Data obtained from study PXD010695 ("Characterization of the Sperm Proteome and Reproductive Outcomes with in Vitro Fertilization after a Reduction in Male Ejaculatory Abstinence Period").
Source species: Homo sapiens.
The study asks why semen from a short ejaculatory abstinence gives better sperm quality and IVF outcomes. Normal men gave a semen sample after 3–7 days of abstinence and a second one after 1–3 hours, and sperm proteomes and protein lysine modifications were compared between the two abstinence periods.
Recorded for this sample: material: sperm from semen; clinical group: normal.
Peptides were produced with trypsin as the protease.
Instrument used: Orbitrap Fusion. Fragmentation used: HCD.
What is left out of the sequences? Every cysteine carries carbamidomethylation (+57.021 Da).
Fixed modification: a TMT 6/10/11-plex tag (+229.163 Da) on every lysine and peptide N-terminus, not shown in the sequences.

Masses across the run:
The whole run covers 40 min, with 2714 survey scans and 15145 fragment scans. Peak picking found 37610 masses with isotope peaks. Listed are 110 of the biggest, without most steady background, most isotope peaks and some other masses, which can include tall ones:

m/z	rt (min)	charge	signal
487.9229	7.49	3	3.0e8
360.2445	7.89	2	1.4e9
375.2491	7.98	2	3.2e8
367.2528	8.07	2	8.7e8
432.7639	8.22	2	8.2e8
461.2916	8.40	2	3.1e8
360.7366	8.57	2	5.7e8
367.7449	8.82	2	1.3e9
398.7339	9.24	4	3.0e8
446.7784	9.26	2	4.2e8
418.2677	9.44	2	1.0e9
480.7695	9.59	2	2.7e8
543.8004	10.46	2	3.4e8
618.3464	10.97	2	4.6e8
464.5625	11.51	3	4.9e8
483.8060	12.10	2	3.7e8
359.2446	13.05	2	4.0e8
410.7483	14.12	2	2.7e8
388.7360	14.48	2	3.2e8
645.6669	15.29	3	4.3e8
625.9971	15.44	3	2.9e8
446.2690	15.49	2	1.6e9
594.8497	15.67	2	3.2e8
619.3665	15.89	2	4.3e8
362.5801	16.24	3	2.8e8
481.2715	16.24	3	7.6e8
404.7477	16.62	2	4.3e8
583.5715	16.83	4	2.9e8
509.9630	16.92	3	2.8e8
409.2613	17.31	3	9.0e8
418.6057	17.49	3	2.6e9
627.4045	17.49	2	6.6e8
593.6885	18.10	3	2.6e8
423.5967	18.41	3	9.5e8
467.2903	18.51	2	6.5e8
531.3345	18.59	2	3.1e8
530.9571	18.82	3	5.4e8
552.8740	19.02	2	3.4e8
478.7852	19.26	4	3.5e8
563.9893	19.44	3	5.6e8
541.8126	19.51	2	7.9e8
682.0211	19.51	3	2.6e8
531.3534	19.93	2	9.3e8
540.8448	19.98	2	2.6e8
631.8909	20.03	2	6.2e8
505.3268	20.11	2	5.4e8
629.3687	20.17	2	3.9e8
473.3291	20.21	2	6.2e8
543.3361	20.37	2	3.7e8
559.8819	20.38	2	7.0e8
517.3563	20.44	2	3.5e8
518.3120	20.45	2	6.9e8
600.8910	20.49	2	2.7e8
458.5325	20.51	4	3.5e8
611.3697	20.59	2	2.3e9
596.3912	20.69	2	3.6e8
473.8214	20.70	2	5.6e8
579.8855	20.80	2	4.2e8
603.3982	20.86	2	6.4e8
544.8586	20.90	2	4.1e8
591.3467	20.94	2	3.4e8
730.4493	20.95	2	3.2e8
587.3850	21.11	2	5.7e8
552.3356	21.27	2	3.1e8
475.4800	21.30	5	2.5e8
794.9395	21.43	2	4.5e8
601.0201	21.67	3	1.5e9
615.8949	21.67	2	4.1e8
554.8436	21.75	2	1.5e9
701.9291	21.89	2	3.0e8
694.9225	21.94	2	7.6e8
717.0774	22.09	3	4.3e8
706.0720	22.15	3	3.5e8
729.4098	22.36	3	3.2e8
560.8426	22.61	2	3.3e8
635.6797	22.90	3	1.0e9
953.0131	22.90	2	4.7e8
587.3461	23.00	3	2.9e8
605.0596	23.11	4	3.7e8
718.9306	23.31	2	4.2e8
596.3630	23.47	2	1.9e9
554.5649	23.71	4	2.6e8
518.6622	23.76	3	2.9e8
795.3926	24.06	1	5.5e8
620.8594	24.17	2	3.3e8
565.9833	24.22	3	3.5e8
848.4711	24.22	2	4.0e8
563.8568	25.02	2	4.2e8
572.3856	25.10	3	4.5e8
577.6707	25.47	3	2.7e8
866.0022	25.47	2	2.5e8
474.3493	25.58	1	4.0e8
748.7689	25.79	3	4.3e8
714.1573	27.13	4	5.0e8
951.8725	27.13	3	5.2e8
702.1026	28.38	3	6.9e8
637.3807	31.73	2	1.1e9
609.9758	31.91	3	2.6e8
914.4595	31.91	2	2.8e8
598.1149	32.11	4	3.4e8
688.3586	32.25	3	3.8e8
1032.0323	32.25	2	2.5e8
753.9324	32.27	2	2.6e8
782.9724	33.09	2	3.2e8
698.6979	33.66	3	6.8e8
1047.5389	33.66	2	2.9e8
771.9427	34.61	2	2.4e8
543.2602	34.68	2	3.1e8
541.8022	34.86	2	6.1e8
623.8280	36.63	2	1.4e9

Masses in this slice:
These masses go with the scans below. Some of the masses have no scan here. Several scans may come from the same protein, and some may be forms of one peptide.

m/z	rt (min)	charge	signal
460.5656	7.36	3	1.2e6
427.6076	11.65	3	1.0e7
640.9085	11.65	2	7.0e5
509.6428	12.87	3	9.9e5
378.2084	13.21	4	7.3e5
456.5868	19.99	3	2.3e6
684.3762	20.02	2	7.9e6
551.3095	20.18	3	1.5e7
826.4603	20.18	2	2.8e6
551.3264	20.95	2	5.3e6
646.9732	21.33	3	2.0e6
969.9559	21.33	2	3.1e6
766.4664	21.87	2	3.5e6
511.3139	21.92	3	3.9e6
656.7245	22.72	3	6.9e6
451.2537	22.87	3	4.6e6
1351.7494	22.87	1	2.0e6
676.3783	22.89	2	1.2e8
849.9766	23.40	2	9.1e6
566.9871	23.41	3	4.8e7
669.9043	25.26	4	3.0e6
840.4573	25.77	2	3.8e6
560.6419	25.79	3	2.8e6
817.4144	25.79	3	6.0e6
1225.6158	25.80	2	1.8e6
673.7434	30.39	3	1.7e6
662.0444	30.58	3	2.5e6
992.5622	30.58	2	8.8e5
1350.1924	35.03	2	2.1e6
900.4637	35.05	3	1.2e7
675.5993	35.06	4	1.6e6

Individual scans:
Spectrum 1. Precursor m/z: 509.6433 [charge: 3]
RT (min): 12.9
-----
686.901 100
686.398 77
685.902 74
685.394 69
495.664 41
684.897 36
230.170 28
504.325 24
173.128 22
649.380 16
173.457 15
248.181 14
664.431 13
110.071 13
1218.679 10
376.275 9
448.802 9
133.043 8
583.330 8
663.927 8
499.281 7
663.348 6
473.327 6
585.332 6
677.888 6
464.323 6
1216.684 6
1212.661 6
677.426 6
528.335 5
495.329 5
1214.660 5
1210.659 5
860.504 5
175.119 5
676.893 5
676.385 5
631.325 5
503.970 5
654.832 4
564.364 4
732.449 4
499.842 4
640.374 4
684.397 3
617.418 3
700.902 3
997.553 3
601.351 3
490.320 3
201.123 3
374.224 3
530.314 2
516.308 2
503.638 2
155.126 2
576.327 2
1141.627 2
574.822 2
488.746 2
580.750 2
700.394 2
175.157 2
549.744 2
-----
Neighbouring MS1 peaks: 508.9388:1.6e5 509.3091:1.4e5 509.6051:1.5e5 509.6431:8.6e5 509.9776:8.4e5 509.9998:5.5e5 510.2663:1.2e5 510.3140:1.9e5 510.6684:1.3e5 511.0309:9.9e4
Peptide: GSQEYKK 0.85
Peaks accounted for: 230.170 (cleaved tag), 374.224 (b2), 376.275 (y1), 448.802 (y3++), 503.638 (precursor-H2O+++), 503.970 (precursor-NH3+++), 576.327 (b6++), 631.325 (b4)

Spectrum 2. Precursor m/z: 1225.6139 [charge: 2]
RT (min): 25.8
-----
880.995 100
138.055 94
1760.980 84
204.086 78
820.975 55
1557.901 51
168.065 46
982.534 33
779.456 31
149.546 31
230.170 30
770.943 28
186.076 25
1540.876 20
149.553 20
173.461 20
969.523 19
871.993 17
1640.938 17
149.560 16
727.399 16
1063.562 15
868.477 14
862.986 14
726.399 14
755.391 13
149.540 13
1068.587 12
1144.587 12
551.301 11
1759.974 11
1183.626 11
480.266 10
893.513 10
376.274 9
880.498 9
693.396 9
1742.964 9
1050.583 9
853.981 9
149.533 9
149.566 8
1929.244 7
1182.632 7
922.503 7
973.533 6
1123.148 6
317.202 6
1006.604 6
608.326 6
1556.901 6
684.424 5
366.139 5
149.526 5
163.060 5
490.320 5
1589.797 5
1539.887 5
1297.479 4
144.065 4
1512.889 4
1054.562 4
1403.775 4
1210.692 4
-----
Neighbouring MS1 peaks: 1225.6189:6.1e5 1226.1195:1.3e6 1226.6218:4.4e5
Peptide: SYAGFLTVN[Glycan:HexNAc2Hex3]K 0.90
Peaks accounted for: 138.055 (HexNAc fragment oxonium), 144.065 (HexNAc fragment oxonium), 168.065 (HexNAc-2H2O oxonium), 186.076 (HexNAc-H2O oxonium), 204.086 (HexNAc oxonium), 230.170 (cleaved tag), 317.202 (b1), 366.139 (HexHexNAc oxonium), 376.274 (y1), 480.266 (b2), 490.320 (y2), 551.301 (b3), 608.326 (b4), 727.399 (a5), 755.391 (b5), 779.456 (Y0++), 868.477 (b6), 880.995 (Y1++), 969.523 (b7), 982.534 (Y2++), 1050.583 (b8-H2O), 1063.562 (Y3++), 1068.587 (b8), 1144.587 (Y4++), 1182.632 (b9), 1557.901 (Y0), 1760.980 (Y1)

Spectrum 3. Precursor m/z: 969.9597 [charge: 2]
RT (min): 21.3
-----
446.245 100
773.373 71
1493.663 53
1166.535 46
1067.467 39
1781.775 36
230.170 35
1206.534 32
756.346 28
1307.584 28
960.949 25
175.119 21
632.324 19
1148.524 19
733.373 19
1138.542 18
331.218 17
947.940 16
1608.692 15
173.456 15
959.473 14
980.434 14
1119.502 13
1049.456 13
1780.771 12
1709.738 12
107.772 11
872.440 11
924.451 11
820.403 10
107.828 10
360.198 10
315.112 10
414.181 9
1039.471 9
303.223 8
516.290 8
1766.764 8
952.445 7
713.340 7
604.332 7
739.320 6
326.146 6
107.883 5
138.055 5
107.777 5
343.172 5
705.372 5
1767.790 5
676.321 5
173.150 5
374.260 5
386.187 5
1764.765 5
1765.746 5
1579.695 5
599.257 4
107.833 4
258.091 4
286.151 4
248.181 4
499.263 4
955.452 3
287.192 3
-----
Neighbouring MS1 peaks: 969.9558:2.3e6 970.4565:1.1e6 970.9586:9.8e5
Peptide: TDWTSCSVPCGVGQR 0.99
Peaks accounted for: 175.119 (y1), 230.170 (cleaved tag), 258.091 (int. PC), 286.151 (y2-NH3), 303.223 (a1), 315.112 (int. PCG), 331.218 (b1), 343.172 (y3-NH3), 360.198 (y3), 414.181 (int. VPCG), 446.245 (b2), 499.263 (y5-NH3), 516.290 (y5), 599.257 (int. PCGVGQ), 604.332 (a3), 632.324 (b3), 676.321 (y6), 705.372 (a4), 733.373 (b4), 756.346 (y7-NH3), 773.373 (y7), 820.403 (b5), 872.440 (y8), 952.445 (a6), 959.473 (y9), 960.949 (precursor-H2O++), 980.434 (b6), 1039.471 (a7), 1049.456 (b7-H2O), 1067.467 (b7), 1119.502 (y10), 1138.542 (a8), 1148.524 (b8-H2O), 1166.535 (b8), 1206.534 (y11), 1307.584 (y12), 1493.663 (y13), 1579.695 (b12), 1608.692 (y14)

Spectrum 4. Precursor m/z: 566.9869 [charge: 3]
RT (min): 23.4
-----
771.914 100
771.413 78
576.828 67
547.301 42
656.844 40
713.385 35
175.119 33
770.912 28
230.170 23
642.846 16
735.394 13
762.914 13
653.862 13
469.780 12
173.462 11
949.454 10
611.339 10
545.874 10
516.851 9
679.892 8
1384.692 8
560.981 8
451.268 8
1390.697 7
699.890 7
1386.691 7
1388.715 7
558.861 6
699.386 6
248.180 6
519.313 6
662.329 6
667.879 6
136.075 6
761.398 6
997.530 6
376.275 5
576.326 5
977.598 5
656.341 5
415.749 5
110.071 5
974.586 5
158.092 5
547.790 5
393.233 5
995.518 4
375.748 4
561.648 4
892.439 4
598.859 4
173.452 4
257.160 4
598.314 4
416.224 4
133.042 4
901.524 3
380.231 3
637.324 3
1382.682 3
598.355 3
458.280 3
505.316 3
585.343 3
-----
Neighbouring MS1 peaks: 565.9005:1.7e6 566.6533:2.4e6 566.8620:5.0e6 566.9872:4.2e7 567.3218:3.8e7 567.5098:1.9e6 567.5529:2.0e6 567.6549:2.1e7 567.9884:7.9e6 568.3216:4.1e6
Peptide: YKGMVDCLVR 0.99
Peaks accounted for: 133.042 (imm C(cam)), 136.075 (imm Y), 158.092 (y1-NH3), 175.119 (y1), 230.170 (cleaved tag), 257.160 (y2-NH3), 375.748 (b2++), 393.233 (b1), 469.780 (b4++), 519.313 (b5++), 547.301 (y4), 560.981 (precursor-H2O+++), 576.828 (b6++), 653.862 (y9++), 656.844 (b7++), 662.329 (y5), 713.385 (b8++), 761.398 (y6), 762.914 (b9++), 892.439 (y7), 949.454 (y8)

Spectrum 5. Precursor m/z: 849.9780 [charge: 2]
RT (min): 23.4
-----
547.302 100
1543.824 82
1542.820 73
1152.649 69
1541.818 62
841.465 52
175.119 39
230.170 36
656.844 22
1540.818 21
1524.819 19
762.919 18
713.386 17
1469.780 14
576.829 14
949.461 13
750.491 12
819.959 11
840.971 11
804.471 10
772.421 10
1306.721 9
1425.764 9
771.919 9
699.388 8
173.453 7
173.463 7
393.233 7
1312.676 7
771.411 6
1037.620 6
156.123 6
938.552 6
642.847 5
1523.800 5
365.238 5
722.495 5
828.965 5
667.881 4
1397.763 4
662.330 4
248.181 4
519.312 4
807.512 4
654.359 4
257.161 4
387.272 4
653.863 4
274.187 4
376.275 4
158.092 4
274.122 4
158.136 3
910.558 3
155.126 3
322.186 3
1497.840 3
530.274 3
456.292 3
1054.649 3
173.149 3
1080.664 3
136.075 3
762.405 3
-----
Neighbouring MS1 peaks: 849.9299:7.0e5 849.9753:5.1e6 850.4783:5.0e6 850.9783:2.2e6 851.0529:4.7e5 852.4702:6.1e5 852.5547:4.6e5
Same neutral mass as scan 4, in a different charge state and at about the same time. The peaks in common include scan 4's b7++, b8++, b9++, y1, y4, y5, y8 and y9++.
Peptide: YKGMVDCLVR 0.99
Peaks accounted for: 136.075 (imm Y), 158.092 (y1-NH3), 175.119 (y1), 230.170 (cleaved tag), 257.161 (y2-NH3), 274.122 (int. CL), 274.187 (y2), 365.238 (a1), 387.272 (y3), 393.233 (b1), 519.312 (b5++), 530.274 (y4-NH3), 547.302 (y4), 576.829 (b6++), 653.863 (y9++), 654.359 (y9++ isotope), 656.844 (b7++), 662.330 (y5), 713.386 (b8++), 722.495 (a2), 750.491 (b2), 762.919 (b9++), 807.512 (b3), 840.971 (precursor-H2O++), 841.465 (precursor-NH3++), 910.558 (a4), 938.552 (b4), 949.461 (y8), 1037.620 (b5), 1152.649 (b6), 1306.721 (y9), 1312.676 (b7), 1397.763 (a8), 1425.764 (b8), 1524.819 (b9)

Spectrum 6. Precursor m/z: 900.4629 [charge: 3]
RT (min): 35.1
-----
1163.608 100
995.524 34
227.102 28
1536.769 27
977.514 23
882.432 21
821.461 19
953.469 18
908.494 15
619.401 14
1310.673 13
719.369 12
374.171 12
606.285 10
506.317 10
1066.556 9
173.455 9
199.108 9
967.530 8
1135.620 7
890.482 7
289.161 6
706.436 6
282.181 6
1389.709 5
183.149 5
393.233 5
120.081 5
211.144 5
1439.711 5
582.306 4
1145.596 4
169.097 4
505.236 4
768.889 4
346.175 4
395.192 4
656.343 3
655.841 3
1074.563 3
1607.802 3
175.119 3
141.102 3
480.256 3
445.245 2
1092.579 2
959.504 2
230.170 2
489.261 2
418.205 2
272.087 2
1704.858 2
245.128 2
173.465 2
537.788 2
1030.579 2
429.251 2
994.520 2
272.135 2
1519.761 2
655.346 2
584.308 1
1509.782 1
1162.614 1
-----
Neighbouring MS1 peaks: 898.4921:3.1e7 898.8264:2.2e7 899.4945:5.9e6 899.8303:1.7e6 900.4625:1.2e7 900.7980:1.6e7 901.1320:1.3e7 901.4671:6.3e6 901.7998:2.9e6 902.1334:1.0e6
Peptide: YILSDSSPAPEFPLAYLTSENR 0.99
Peaks accounted for: 120.081 (imm F), 141.102 (int. PA-CO), 169.097 (int. PA), 175.119 (y1), 183.149 (int. PL-CO), 199.108 (int. PE-CO), 211.144 (int. PL), 227.102 (int. PE), 230.170 (cleaved tag), 245.128 (int. FP), 272.135 (y2-NH3), 282.181 (int. PLA), 289.161 (y2), 374.171 (int. PEF), 393.233 (b1), 395.192 (int. PAPE), 418.205 (y3), 429.251 (int. FPLA), 445.245 (int. PLAY), 505.236 (y4), 506.317 (b2), 582.306 (y10++), 584.308 (int. PEFPL), 606.285 (y5), 619.401 (b3), 655.346 (int. PEFPLA), 655.841 (y11++), 656.343 (y11++ isotope), 706.436 (b4), 719.369 (y6), 768.889 (y13++), 821.461 (b5), 882.432 (y7), 890.482 (b6-H2O), 908.494 (b6), 953.469 (y8), 967.530 (a7), 977.514 (b7-H2O), 995.524 (b7), 1066.556 (y9), 1074.563 (b8-H2O), 1092.579 (b8), 1135.620 (a9), 1145.596 (b9-H2O), 1163.608 (b9), 1310.673 (y11), 1389.709 (b11), 1439.711 (y12), 1536.769 (b12), 1607.802 (y14), 1704.858 (y15)

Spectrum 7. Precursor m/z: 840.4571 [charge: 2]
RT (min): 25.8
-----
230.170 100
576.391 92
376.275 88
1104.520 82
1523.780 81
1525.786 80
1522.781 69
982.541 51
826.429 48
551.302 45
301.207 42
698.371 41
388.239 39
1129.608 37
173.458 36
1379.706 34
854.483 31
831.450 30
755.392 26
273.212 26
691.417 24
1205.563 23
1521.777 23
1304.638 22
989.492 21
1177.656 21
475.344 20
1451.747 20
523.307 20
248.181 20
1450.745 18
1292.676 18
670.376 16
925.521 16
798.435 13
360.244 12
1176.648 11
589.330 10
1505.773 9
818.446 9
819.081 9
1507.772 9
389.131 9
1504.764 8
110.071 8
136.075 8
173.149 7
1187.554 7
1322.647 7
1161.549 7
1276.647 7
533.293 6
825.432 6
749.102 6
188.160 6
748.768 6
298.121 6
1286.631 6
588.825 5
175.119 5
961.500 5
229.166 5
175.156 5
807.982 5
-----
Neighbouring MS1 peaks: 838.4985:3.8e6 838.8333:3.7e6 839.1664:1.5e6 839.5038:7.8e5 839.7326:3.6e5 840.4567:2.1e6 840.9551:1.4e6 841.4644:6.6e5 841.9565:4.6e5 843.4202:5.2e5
Peptide: ASYFGAYDTVK 0.99
Peaks accounted for: 136.075 (imm Y), 230.170 (cleaved tag), 273.212 (a1), 301.207 (b1), 360.244 (a2), 376.275 (y1), 388.239 (b2), 475.344 (y2), 523.307 (a3), 533.293 (b3-H2O), 551.302 (b3), 576.391 (y3), 670.376 (a4), 691.417 (y4), 698.371 (b4), 755.392 (b5), 798.435 (a6), 826.429 (b6), 831.450 (precursor-H2O++), 854.483 (y5), 925.521 (y6), 961.500 (a7), 982.541 (y7), 989.492 (b7), 1104.520 (b8), 1129.608 (y8), 1187.554 (b9-H2O), 1205.563 (b9), 1276.647 (a10), 1286.631 (b10-H2O), 1292.676 (y9), 1304.638 (b10), 1379.706 (y10)

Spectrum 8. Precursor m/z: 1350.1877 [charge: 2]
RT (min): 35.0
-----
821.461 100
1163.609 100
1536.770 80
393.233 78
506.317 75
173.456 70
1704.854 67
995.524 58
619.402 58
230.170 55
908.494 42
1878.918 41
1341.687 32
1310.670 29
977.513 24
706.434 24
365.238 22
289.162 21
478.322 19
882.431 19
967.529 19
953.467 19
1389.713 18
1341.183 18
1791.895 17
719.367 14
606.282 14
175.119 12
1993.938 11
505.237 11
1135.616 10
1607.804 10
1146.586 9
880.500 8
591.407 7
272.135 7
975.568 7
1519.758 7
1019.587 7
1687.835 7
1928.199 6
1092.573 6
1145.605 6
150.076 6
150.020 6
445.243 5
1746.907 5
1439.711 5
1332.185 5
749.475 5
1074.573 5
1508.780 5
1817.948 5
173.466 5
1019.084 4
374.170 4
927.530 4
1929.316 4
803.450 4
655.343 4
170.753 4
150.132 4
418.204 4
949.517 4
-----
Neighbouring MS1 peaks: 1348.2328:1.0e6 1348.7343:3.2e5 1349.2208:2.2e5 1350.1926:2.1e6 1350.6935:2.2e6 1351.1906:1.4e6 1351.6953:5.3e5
Same neutral mass as scan 6, at another charge and at about the same time. The peaks in common include scan 6's y5, y6, y7, y8, y11, y12, y14 and y15.
Peptide: YILSDSSPAPEFPLAYLTSENR 0.99
Peaks accounted for: 175.119 (y1), 230.170 (cleaved tag), 272.135 (y2-NH3), 289.162 (y2), 365.238 (a1), 374.170 (int. PEF), 393.233 (b1), 418.204 (y3), 445.243 (int. PLAY), 478.322 (a2), 505.237 (y4), 506.317 (b2), 591.407 (a3), 606.282 (y5), 619.402 (b3), 655.343 (int. PEFPLA), 706.434 (b4), 719.367 (y6), 803.450 (b5-H2O), 821.461 (b5), 880.500 (a6), 882.431 (y7), 908.494 (b6), 953.467 (y8), 967.529 (a7), 977.513 (b7-H2O), 995.524 (b7), 1074.573 (b8-H2O), 1092.573 (b8), 1135.616 (a9), 1145.605 (b9-H2O), 1146.586 (y10-NH3), 1163.609 (b9), 1310.670 (y11), 1341.183 (precursor-H2O++), 1341.687 (precursor-NH3++), 1389.713 (b11), 1439.711 (y12), 1508.780 (a12), 1536.770 (b12), 1607.804 (y14), 1687.835 (y15-NH3), 1704.854 (y15), 1746.907 (b14), 1791.895 (y16), 1817.948 (b15), 1878.918 (y17), 1993.938 (y18)

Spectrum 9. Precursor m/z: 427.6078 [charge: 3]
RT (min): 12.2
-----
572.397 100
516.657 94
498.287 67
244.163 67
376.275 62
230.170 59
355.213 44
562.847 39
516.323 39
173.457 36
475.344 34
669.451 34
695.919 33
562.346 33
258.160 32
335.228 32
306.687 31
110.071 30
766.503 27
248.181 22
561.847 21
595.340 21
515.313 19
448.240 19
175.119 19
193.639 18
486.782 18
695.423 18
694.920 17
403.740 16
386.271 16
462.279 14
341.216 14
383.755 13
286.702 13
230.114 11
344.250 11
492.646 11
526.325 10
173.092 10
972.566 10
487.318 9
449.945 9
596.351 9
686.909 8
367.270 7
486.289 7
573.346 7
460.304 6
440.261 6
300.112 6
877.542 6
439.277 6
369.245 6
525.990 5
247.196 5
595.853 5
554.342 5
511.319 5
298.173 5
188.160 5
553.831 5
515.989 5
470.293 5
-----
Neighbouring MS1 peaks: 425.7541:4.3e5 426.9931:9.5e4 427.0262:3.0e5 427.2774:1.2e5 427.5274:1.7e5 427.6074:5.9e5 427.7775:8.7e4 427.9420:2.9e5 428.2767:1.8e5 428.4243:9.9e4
Peptide: REPPPVK 0.99
Peaks accounted for: 193.639 (b1++), 230.170 (cleaved tag), 258.160 (b2++), 286.702 (y3++), 298.173 (b3-NH3++), 306.687 (b3++), 335.228 (y4++), 355.213 (b4++), 376.275 (y1), 383.755 (y5++), 386.271 (b1), 403.740 (b5++), 475.344 (y2), 487.318 (a2), 498.287 (b2-NH3), 515.313 (b2), 572.397 (y3), 595.340 (b3-NH3), 669.451 (y4), 766.503 (y5), 877.542 (y6-H2O)

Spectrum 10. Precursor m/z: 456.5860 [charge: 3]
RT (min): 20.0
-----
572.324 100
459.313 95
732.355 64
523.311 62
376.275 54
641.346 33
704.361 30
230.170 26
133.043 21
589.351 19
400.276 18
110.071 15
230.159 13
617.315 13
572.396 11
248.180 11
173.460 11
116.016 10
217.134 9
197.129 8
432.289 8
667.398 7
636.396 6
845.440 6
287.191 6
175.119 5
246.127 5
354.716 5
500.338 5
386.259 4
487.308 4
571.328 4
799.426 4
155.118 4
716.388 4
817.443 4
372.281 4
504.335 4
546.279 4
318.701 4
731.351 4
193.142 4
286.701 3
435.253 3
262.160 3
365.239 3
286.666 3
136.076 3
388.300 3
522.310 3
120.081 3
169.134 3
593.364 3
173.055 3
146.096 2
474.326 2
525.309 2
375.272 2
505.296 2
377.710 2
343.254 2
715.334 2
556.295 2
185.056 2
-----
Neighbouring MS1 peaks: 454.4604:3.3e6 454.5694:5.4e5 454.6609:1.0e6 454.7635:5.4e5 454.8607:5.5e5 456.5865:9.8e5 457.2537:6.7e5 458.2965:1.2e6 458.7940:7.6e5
Peptide: GLGDCIM[Oxidation]K 0.99
Peaks accounted for: 133.043 (imm C(cam)), 173.055 (int. GD), 230.159 (y2-CH4SO++), 230.170 (cleaved tag), 262.160 (y2++), 286.701 (y3-CH4SO++), 287.191 (b1), 318.701 (y3++), 372.281 (a2), 376.275 (y1), 400.276 (b2), 435.253 (precursor-CH4SO+++), 459.313 (y2-CH4SO), 523.311 (y2), 572.324 (b4), 572.396 (y3-CH4SO), 636.396 (y3), 704.361 (a5), 732.355 (b5), 817.443 (a6), 845.440 (b6)

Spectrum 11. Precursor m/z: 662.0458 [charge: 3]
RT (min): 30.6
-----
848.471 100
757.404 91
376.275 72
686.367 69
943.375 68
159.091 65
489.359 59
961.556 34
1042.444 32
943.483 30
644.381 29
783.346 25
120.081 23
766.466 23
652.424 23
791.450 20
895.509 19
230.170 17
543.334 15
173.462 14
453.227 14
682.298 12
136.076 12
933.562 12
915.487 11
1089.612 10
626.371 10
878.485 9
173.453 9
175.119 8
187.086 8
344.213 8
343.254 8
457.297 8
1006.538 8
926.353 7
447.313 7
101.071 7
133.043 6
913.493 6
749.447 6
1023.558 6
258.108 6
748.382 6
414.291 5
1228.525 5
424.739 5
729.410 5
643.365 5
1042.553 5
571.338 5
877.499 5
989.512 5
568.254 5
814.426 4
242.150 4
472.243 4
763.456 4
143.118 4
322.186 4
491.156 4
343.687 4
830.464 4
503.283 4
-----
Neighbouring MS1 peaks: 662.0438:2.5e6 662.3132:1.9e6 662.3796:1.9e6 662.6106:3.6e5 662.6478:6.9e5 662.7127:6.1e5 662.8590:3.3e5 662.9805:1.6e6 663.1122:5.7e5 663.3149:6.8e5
Peptide: IAETFGLQENYIK 0.99
Peaks accounted for: 101.071 (imm Q), 120.081 (imm F), 136.076 (imm Y), 230.170 (cleaved tag), 242.150 (int. LQ), 258.108 (int. QE), 343.254 (b1), 376.275 (y1), 414.291 (b2), 489.359 (y2), 503.283 (y6-H2O++), 543.334 (b3), 626.371 (b4-H2O), 644.381 (b4), 652.424 (y3), 763.456 (a5), 766.466 (y4), 791.450 (b5), 830.464 (b6-H2O), 848.471 (b6), 877.499 (y5-H2O), 878.485 (y5-NH3), 895.509 (y5), 933.562 (a7), 961.556 (b7), 1006.538 (y6-NH3), 1023.558 (y6), 1089.612 (b8)
Probably mixed in: NINDAWVCTNDMFR, charge 3, m/z 662.31; its peaks: 175.119 (y1), 322.186 (y2), 453.227 (y3), 457.297 (b2), 568.254 (y4), 571.338 (b3), 682.298 (y5), 686.367 (b4), 757.404 (b5), 783.346 (y6), 943.375 (y7), 943.483 (b6), 1042.444 (y8), 1042.553 (b7), 1228.525 (y9)

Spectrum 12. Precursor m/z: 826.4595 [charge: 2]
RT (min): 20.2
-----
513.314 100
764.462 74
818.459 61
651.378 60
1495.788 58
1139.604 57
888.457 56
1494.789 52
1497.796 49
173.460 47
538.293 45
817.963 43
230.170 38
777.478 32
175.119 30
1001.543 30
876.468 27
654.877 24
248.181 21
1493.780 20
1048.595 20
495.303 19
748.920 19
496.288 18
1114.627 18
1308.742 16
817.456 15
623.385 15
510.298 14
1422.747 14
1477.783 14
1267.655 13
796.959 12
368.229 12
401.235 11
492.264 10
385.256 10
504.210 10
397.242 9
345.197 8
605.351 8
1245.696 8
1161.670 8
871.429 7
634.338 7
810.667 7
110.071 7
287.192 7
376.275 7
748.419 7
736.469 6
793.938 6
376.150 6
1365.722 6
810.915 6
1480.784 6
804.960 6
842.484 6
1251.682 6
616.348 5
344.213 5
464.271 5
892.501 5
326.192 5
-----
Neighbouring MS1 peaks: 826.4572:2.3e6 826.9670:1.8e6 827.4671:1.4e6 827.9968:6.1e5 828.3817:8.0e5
Peptide: GGGHILPYDQPLR 0.99
Peaks accounted for: 110.071 (imm H), 175.119 (y1), 230.170 (cleaved tag), 287.192 (b1), 344.213 (b2), 368.229 (y3-NH3), 376.150 (int. PYD), 385.256 (y3), 401.235 (b3), 492.264 (y8-H2O++), 495.303 (y4-H2O), 496.288 (y4-NH3), 504.210 (int. PYDQ), 510.298 (a4), 513.314 (y4), 538.293 (b4), 623.385 (a5), 634.338 (b10++), 651.378 (b5), 736.469 (a6), 764.462 (b6), 817.456 (precursor-H2O++), 871.429 (y7-NH3), 888.457 (y7), 1001.543 (y8), 1114.627 (y9), 1139.604 (b9), 1251.682 (y10), 1267.655 (b10), 1365.722 (y12)

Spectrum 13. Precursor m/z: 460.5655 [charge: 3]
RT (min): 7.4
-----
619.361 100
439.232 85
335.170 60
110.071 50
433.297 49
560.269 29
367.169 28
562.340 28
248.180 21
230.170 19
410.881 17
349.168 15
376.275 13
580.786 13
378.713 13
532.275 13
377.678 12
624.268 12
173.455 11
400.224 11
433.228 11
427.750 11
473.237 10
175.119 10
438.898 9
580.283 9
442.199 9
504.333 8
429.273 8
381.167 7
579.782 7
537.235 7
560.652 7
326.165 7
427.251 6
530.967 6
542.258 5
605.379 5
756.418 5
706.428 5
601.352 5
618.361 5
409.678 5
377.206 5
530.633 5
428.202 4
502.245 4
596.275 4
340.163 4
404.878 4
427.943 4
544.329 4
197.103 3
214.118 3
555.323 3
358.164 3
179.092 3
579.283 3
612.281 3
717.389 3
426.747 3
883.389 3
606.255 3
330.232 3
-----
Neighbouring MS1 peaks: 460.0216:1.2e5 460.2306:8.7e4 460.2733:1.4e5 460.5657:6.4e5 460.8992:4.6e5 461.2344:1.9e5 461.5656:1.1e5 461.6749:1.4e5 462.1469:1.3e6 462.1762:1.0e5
Peptide: M[Oxidation]CSHGEGK 0.99
Peaks accounted for: 110.071 (imm H), 230.170 (cleaved tag), 376.275 (y1), 377.206 (b1), 378.713 (y5++), 381.167 (b4++), 409.678 (b5++), 433.297 (y2), 439.232 (precursor-CH4SO+++), 473.237 (b2-CH4SO), 502.245 (y7++), 537.235 (b2), 544.329 (y3-H2O), 560.269 (b3-CH4SO), 562.340 (y3), 596.275 (a3), 601.352 (y4-H2O), 606.255 (b3-H2O), 619.361 (y4), 624.268 (b3), 756.418 (y5), 883.389 (b6-CH4SO)

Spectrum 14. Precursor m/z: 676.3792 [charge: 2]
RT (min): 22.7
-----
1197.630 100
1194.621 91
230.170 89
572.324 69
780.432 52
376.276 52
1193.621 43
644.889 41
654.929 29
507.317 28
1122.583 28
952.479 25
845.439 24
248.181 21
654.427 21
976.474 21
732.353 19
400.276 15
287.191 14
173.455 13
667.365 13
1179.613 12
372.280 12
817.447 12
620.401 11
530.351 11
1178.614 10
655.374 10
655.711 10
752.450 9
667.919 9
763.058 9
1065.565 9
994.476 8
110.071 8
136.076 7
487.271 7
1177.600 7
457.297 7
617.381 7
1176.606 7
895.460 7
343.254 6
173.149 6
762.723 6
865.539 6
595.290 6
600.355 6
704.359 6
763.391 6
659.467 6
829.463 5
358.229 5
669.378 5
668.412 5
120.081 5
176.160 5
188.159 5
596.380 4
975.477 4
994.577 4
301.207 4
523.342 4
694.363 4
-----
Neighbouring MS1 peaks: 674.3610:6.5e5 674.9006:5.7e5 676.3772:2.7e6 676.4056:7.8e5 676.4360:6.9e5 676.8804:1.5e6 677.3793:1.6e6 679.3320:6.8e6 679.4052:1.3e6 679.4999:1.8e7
Against scan 10, this peptide measures about 15.99 Da lighter. Recurring here: that scan's b1, b2, b4, b5, b6 and y1. Shifted by that mass: scan 10's y2 to 507.317, y3 to 620.401.
Peptide: GLGDCIMK 0.99
Peaks accounted for: 230.170 (cleaved tag), 287.191 (b1), 372.280 (a2), 376.276 (y1), 400.276 (b2), 457.297 (b3), 507.317 (y2), 572.324 (b4), 620.401 (y3), 704.359 (a5), 732.353 (b5), 780.432 (y4), 817.447 (a6), 845.439 (b6), 895.460 (y5), 952.479 (y6), 976.474 (b7), 1065.565 (y7)
Probably mixed in: QEISAAFK, charge 2, m/z 676.40; its peaks: 487.271 (b2), 523.342 (y2), 600.355 (b3), 752.450 (y5), 829.463 (b6), 865.539 (y6), 994.577 (y7)

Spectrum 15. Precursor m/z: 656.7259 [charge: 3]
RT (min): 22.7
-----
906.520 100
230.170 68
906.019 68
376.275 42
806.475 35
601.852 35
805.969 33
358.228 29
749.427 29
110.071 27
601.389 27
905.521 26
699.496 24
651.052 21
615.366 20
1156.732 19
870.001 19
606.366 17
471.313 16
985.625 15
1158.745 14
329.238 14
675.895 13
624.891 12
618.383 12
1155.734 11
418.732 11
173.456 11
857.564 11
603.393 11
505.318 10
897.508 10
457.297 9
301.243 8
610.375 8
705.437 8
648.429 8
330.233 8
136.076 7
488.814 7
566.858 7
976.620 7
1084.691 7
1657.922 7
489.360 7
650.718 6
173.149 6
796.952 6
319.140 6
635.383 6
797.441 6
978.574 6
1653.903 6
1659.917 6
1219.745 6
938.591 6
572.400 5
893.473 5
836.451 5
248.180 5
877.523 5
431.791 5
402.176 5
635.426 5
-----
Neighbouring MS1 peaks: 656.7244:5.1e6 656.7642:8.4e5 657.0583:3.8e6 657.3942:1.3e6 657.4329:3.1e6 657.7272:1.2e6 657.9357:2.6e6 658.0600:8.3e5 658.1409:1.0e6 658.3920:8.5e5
Peptide: QLFMSGVNKEK 0.99
Peaks accounted for: 230.170 (cleaved tag), 330.233 (a1), 358.228 (b1), 376.275 (y1), 431.791 (y3++), 471.313 (b2), 488.814 (y4++), 505.318 (y2), 566.858 (y6++), 610.375 (y7++), 618.383 (b3), 650.718 (precursor-H2O+++), 651.052 (precursor-NH3+++), 675.895 (y8++), 749.427 (b4), 796.952 (b10++), 805.969 (y10++), 806.475 (y10++ isotope), 836.451 (b5), 893.473 (b6), 976.620 (y4), 1219.745 (y7)

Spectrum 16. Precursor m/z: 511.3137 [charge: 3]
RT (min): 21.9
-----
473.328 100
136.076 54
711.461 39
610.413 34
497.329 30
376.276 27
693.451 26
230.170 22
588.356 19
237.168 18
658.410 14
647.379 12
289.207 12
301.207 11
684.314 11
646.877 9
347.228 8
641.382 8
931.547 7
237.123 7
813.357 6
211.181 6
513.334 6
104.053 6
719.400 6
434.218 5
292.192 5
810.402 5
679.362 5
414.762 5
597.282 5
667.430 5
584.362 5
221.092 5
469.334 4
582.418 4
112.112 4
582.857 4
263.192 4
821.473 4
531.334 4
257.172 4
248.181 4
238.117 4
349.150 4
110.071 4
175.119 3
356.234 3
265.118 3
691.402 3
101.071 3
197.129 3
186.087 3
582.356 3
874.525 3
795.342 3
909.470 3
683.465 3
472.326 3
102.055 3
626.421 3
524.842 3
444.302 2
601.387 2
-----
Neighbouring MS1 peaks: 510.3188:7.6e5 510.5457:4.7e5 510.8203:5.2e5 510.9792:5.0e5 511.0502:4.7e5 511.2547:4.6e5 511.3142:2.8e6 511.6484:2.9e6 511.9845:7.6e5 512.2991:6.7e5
Peptide: APVLTYGQPK 0.99
Peaks accounted for: 101.071 (imm Q), 136.076 (imm Y), 186.087 (int. GQ), 197.129 (int. PV), 221.092 (int. YG), 230.170 (cleaved tag), 237.123 (int. TY-CO), 237.168 (y2++), 265.118 (int. TY), 301.207 (b1), 349.150 (int. YGQ), 376.276 (y1), 469.334 (a3), 473.328 (y2), 497.329 (b3), 582.418 (a4), 584.362 (y3-NH3), 601.387 (y3), 610.413 (b4), 641.382 (y4-NH3), 658.410 (y4), 683.465 (a5), 693.451 (b5-H2O), 711.461 (b5), 821.473 (y5), 874.525 (b6), 931.547 (b7)
Probably mixed in: TLSGMESYCVR, charge 3, m/z 511.25; its peaks: 175.119 (y1), 434.218 (y3), 444.302 (b2), 531.334 (b3), 588.356 (b4), 597.282 (y4), 684.314 (y5), 719.400 (b5), 813.357 (y6)

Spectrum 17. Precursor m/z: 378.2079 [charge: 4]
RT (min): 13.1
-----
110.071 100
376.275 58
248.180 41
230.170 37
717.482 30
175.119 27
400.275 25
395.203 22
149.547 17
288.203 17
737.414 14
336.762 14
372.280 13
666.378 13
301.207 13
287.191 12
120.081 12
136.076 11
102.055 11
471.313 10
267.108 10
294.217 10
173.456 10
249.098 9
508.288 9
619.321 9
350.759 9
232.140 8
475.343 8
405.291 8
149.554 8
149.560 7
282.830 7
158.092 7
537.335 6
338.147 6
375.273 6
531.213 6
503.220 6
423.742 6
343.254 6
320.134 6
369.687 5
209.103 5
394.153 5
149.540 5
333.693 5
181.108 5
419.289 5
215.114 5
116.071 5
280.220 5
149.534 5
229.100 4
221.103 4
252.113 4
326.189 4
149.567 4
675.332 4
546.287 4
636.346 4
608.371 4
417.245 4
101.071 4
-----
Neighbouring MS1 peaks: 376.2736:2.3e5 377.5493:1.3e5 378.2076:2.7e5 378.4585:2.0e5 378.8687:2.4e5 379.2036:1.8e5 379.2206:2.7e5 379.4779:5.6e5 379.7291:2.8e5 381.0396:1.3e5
Peptide: GLHEAHQLYGR 0.99
Peaks accounted for: 101.071 (imm Q), 102.055 (imm E), 110.071 (imm H), 136.076 (imm Y), 158.092 (y1-NH3), 175.119 (y1), 215.114 (y2-NH3), 230.170 (cleaved tag), 232.140 (y2), 287.191 (b1), 320.134 (int. HEA-H2O), 333.693 (b4++), 338.147 (int. HEA), 372.280 (a2), 395.203 (y3), 400.275 (b2), 508.288 (y4), 537.335 (b3), 619.321 (y5-NH3), 636.346 (y5), 666.378 (b4), 737.414 (b5)

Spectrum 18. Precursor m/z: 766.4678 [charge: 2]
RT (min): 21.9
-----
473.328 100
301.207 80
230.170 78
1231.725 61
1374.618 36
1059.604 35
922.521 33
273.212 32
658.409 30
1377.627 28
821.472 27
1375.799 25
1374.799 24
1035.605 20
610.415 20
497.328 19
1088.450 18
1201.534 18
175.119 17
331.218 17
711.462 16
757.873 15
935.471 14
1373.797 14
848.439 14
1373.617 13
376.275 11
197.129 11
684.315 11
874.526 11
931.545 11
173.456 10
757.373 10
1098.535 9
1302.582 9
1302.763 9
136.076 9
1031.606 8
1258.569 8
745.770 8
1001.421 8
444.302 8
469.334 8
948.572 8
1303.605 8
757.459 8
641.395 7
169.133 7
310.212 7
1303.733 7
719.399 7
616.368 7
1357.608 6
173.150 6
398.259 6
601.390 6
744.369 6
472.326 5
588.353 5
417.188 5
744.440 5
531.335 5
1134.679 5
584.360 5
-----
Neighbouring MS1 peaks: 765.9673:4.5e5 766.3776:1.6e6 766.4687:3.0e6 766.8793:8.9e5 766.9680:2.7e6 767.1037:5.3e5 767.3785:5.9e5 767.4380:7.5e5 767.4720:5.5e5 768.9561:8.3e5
The same neutral mass as scan 16, at another charge and at about the same time. Shared peaks include scan 16's b5, b6, b7, y1, y2, y3, y4 and y5.
Peptide: APVLTYGQPK 0.99
Peaks accounted for: 136.076 (imm Y), 169.133 (int. PV-CO), 197.129 (int. PV), 230.170 (cleaved tag), 273.212 (a1), 301.207 (b1), 310.212 (int. PVL), 376.275 (y1), 398.259 (b2), 469.334 (a3), 473.328 (y2), 497.328 (b3), 584.360 (y3-NH3), 601.390 (y3), 610.415 (b4), 616.368 (y9++), 658.409 (y4), 711.462 (b5), 757.459 (precursor-H2O++), 821.472 (y5), 874.526 (b6), 922.521 (y6), 931.545 (b7), 1031.606 (a8), 1035.605 (y7), 1059.604 (b8), 1134.679 (y8), 1231.725 (y9)
Probably mixed in: TLSGMESYCVR, charge 2, m/z 766.38; its peaks: 175.119 (y1), 444.302 (b2), 531.335 (b3), 588.353 (b4), 684.315 (y5), 719.399 (b5), 848.439 (b6), 935.471 (b7), 1001.421 (y8), 1088.450 (y9), 1098.535 (b8), 1201.534 (y10), 1258.569 (b9)

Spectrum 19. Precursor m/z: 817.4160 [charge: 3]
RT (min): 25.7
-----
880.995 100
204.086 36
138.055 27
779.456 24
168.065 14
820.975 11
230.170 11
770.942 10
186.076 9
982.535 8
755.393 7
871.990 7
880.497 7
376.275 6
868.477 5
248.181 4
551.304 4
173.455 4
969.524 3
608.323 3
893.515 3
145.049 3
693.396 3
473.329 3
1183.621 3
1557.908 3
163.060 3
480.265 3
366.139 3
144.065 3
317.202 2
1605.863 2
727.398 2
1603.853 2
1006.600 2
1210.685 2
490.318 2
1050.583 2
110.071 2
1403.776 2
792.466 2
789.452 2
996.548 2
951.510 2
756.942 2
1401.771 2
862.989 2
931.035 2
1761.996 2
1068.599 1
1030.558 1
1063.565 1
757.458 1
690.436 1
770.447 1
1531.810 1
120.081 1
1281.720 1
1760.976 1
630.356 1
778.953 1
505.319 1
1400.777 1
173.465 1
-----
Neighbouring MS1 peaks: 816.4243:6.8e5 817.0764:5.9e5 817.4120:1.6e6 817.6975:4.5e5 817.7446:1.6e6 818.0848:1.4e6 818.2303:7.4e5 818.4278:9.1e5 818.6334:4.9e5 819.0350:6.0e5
Peptide: SYAGFLTVN[Glycan:HexNAc2Hex3]K 0.90
Peaks accounted for: 120.081 (imm F), 138.055 (HexNAc fragment oxonium), 144.065 (HexNAc fragment oxonium), 168.065 (HexNAc-2H2O oxonium), 186.076 (HexNAc-H2O oxonium), 204.086 (HexNAc oxonium), 230.170 (cleaved tag), 317.202 (b1), 366.139 (HexHexNAc oxonium), 376.275 (y1), 480.265 (b2), 490.318 (y2), 551.304 (b3), 608.323 (b4), 690.436 (y4), 727.398 (a5), 755.393 (b5), 779.456 (Y0++), 868.477 (b6), 880.995 (Y1++), 951.510 (b7-H2O), 969.524 (b7), 982.535 (Y2++), 1050.583 (b8-H2O), 1063.565 (Y3++), 1068.599 (b8), 1557.908 (Y0), 1760.976 (Y1)

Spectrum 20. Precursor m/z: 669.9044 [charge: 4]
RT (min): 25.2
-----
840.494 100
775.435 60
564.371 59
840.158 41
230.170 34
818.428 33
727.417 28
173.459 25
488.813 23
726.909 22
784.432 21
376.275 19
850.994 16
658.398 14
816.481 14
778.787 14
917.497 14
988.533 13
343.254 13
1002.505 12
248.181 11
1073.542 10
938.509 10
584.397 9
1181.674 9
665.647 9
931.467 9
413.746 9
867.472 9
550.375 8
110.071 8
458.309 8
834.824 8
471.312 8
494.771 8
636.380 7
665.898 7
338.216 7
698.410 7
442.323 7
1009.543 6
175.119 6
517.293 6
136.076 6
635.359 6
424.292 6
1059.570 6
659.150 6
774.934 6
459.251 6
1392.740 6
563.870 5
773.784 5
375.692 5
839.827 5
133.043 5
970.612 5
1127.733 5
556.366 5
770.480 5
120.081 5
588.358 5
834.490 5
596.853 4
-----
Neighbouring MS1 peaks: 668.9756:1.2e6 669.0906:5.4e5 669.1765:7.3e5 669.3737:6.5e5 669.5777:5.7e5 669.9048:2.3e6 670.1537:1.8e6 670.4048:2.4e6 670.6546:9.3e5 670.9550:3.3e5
Peptide: IQLWKPPYTDENKK 0.99
Peaks accounted for: 136.076 (imm Y), 230.170 (cleaved tag), 343.254 (b1), 376.275 (y1), 424.292 (y3++), 471.312 (b2), 488.813 (y4++), 517.293 (y9+++), 564.371 (b5++), 584.397 (b3), 596.853 (y6++), 636.380 (y10+++), 665.647 (precursor-NH3++++), 665.898 (precursor-NH3++++ isotope), 698.410 (y11+++), 726.909 (y8++), 727.417 (y8++ isotope), 770.480 (b4), 775.435 (y9++), 778.787 (y13+++), 850.994 (b10++), 1127.733 (b5)

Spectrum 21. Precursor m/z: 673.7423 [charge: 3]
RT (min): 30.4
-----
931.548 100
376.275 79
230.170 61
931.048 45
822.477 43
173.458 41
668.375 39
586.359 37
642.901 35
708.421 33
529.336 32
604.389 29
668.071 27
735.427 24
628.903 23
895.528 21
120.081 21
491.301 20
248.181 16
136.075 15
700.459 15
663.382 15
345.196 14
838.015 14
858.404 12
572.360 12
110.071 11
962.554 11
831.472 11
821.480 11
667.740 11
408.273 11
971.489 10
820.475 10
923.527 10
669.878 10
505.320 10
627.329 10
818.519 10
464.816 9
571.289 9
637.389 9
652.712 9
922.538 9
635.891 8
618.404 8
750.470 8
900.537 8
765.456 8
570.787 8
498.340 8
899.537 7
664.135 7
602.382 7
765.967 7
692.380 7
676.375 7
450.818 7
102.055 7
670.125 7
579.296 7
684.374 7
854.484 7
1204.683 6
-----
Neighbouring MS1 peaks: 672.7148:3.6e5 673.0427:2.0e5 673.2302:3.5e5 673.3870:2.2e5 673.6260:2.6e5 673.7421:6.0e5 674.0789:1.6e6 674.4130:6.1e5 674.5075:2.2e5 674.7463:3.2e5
Peptide: DIKLENLMLDK 0.50; else DLKLENLMLDK 0.50
Peaks accounted for (first sequence): 102.055 (imm E), 230.170 (cleaved tag), 345.196 (b1), 376.275 (y1), 408.273 (b3++), 464.816 (b4++), 491.301 (y2), 529.336 (b5++), 586.359 (b6++), 604.389 (y3), 642.901 (b7++), 667.740 (precursor-H2O+++), 668.071 (precursor-NH3+++), 708.421 (b8++), 735.427 (y4), 822.477 (b10++), 838.015 (y10++), 962.554 (y6), 1204.683 (y8)

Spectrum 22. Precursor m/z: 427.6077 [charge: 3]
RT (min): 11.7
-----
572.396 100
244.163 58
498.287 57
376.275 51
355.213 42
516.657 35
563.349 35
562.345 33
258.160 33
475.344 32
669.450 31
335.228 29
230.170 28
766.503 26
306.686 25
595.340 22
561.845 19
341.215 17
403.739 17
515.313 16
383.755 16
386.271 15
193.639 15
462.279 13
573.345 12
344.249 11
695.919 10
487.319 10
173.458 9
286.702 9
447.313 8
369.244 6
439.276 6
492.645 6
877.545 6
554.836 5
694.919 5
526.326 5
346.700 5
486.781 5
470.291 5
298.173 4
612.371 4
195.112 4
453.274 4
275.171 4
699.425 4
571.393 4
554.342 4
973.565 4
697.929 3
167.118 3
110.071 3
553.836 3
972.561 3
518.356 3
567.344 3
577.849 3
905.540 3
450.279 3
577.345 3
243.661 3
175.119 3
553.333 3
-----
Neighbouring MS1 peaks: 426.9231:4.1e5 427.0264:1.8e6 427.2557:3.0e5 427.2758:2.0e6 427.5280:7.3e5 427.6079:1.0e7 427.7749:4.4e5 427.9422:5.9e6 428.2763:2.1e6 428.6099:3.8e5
Same precursor as scan 9. The peaks in common include that scan's y1, y2, y3, y3++, y4, y4++, y5 and y5++.
Peptide: REPPPVK 0.99
Peaks accounted for: 167.118 (int. PP-CO), 193.639 (b1++), 195.112 (int. PP), 230.170 (cleaved tag), 258.160 (b2++), 286.702 (y3++), 298.173 (b3-NH3++), 306.686 (b3++), 335.228 (y4++), 346.700 (b4-NH3++), 355.213 (b4++), 376.275 (y1), 383.755 (y5++), 386.271 (b1), 403.739 (b5++), 453.274 (b6++), 475.344 (y2), 487.319 (a2), 498.287 (b2-NH3), 515.313 (b2), 572.396 (y3), 595.340 (b3-NH3), 612.371 (b3), 669.450 (y4), 766.503 (y5), 877.545 (a6), 905.540 (b6)

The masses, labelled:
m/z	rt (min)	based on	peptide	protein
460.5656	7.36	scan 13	M[Oxidation]CSHGEGK	EFHC1
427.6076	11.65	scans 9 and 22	REPPPVK	EFHC1
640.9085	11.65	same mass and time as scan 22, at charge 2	REPPPVK	EFHC1
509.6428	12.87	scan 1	GSQEYKK	CPVL
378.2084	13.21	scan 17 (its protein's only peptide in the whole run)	GLHEAHQLYGR	GGT7 (rests on one peptide)
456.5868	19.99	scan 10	GLGDCIM[Oxidation]K	SLC25A31
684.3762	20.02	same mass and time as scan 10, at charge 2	GLGDCIM[Oxidation]K	SLC25A31
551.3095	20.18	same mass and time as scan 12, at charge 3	GGGHILPYDQPLR	CPVL
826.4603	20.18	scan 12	GGGHILPYDQPLR	CPVL
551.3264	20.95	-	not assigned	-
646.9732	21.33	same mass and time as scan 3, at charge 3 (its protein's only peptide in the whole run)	TDWTSCSVPCGVGQR	THSD4 (rests on one peptide)
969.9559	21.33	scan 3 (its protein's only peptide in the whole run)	TDWTSCSVPCGVGQR	THSD4 (rests on one peptide)
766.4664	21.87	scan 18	APVLTYGQPK	EFHC1
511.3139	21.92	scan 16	APVLTYGQPK	EFHC1
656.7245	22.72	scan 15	QLFMSGVNKEK	SLC25A31
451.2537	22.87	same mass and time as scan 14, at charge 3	GLGDCIMK	SLC25A31
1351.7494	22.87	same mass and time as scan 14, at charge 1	GLGDCIMK	SLC25A31
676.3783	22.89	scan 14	GLGDCIMK	SLC25A31
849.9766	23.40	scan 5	YKGMVDCLVR	SLC25A31
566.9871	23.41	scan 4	YKGMVDCLVR	SLC25A31
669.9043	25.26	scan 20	IQLWKPPYTDENKK	NUB1
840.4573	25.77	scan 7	ASYFGAYDTVK	SLC25A31
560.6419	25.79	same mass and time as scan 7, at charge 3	ASYFGAYDTVK	SLC25A31
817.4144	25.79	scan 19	SYAGFLTVN[Glycan:HexNAc2Hex3]K	CPVL
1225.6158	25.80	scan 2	SYAGFLTVN[Glycan:HexNAc2Hex3]K	CPVL
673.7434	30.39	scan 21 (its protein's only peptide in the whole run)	DIKLENLMLDK (I or L uncertain)	AKT1 (or a close relative) (rests on one peptide)
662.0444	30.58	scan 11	IAETFGLQENYIK	NUB1
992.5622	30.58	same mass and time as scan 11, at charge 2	IAETFGLQENYIK	NUB1
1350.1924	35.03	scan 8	YILSDSSPAPEFPLAYLTSENR	CPT2
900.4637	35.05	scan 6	YILSDSSPAPEFPLAYLTSENR	CPT2
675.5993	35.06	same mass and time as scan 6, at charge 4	YILSDSSPAPEFPLAYLTSENR	CPT2

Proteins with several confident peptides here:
- Scans 1, 2, 12 and 19: 3 peptides of Probable serine carboxypeptidase CPVL (CPVL, Q9H3G5). These scans cover residues 73-82, 407-413 and 445-457 of its 476 residues.
- Scans 4, 5, 7, 10, 14 and 15: 4 peptides of ADP/ATP translocase 4 (SLC25A31, Q9H0C2). These scans cover residues 63-72, 109-119, 168-175 and 201-211 of its 315 residues.
- Scans 9, 13, 16, 18 and 22: 3 peptides of EF-hand domain-containing protein 1 (EFHC1, Q5JVL4). These scans cover residues 69-78, 372-378 and 621-628 of its 640 residues.
- Scans 11 and 20: 2 peptides of NEDD8 ultimate buster 1 (NUB1, Q9Y5A7). These scans cover residues 20-33 and 116-128 of its 615 residues.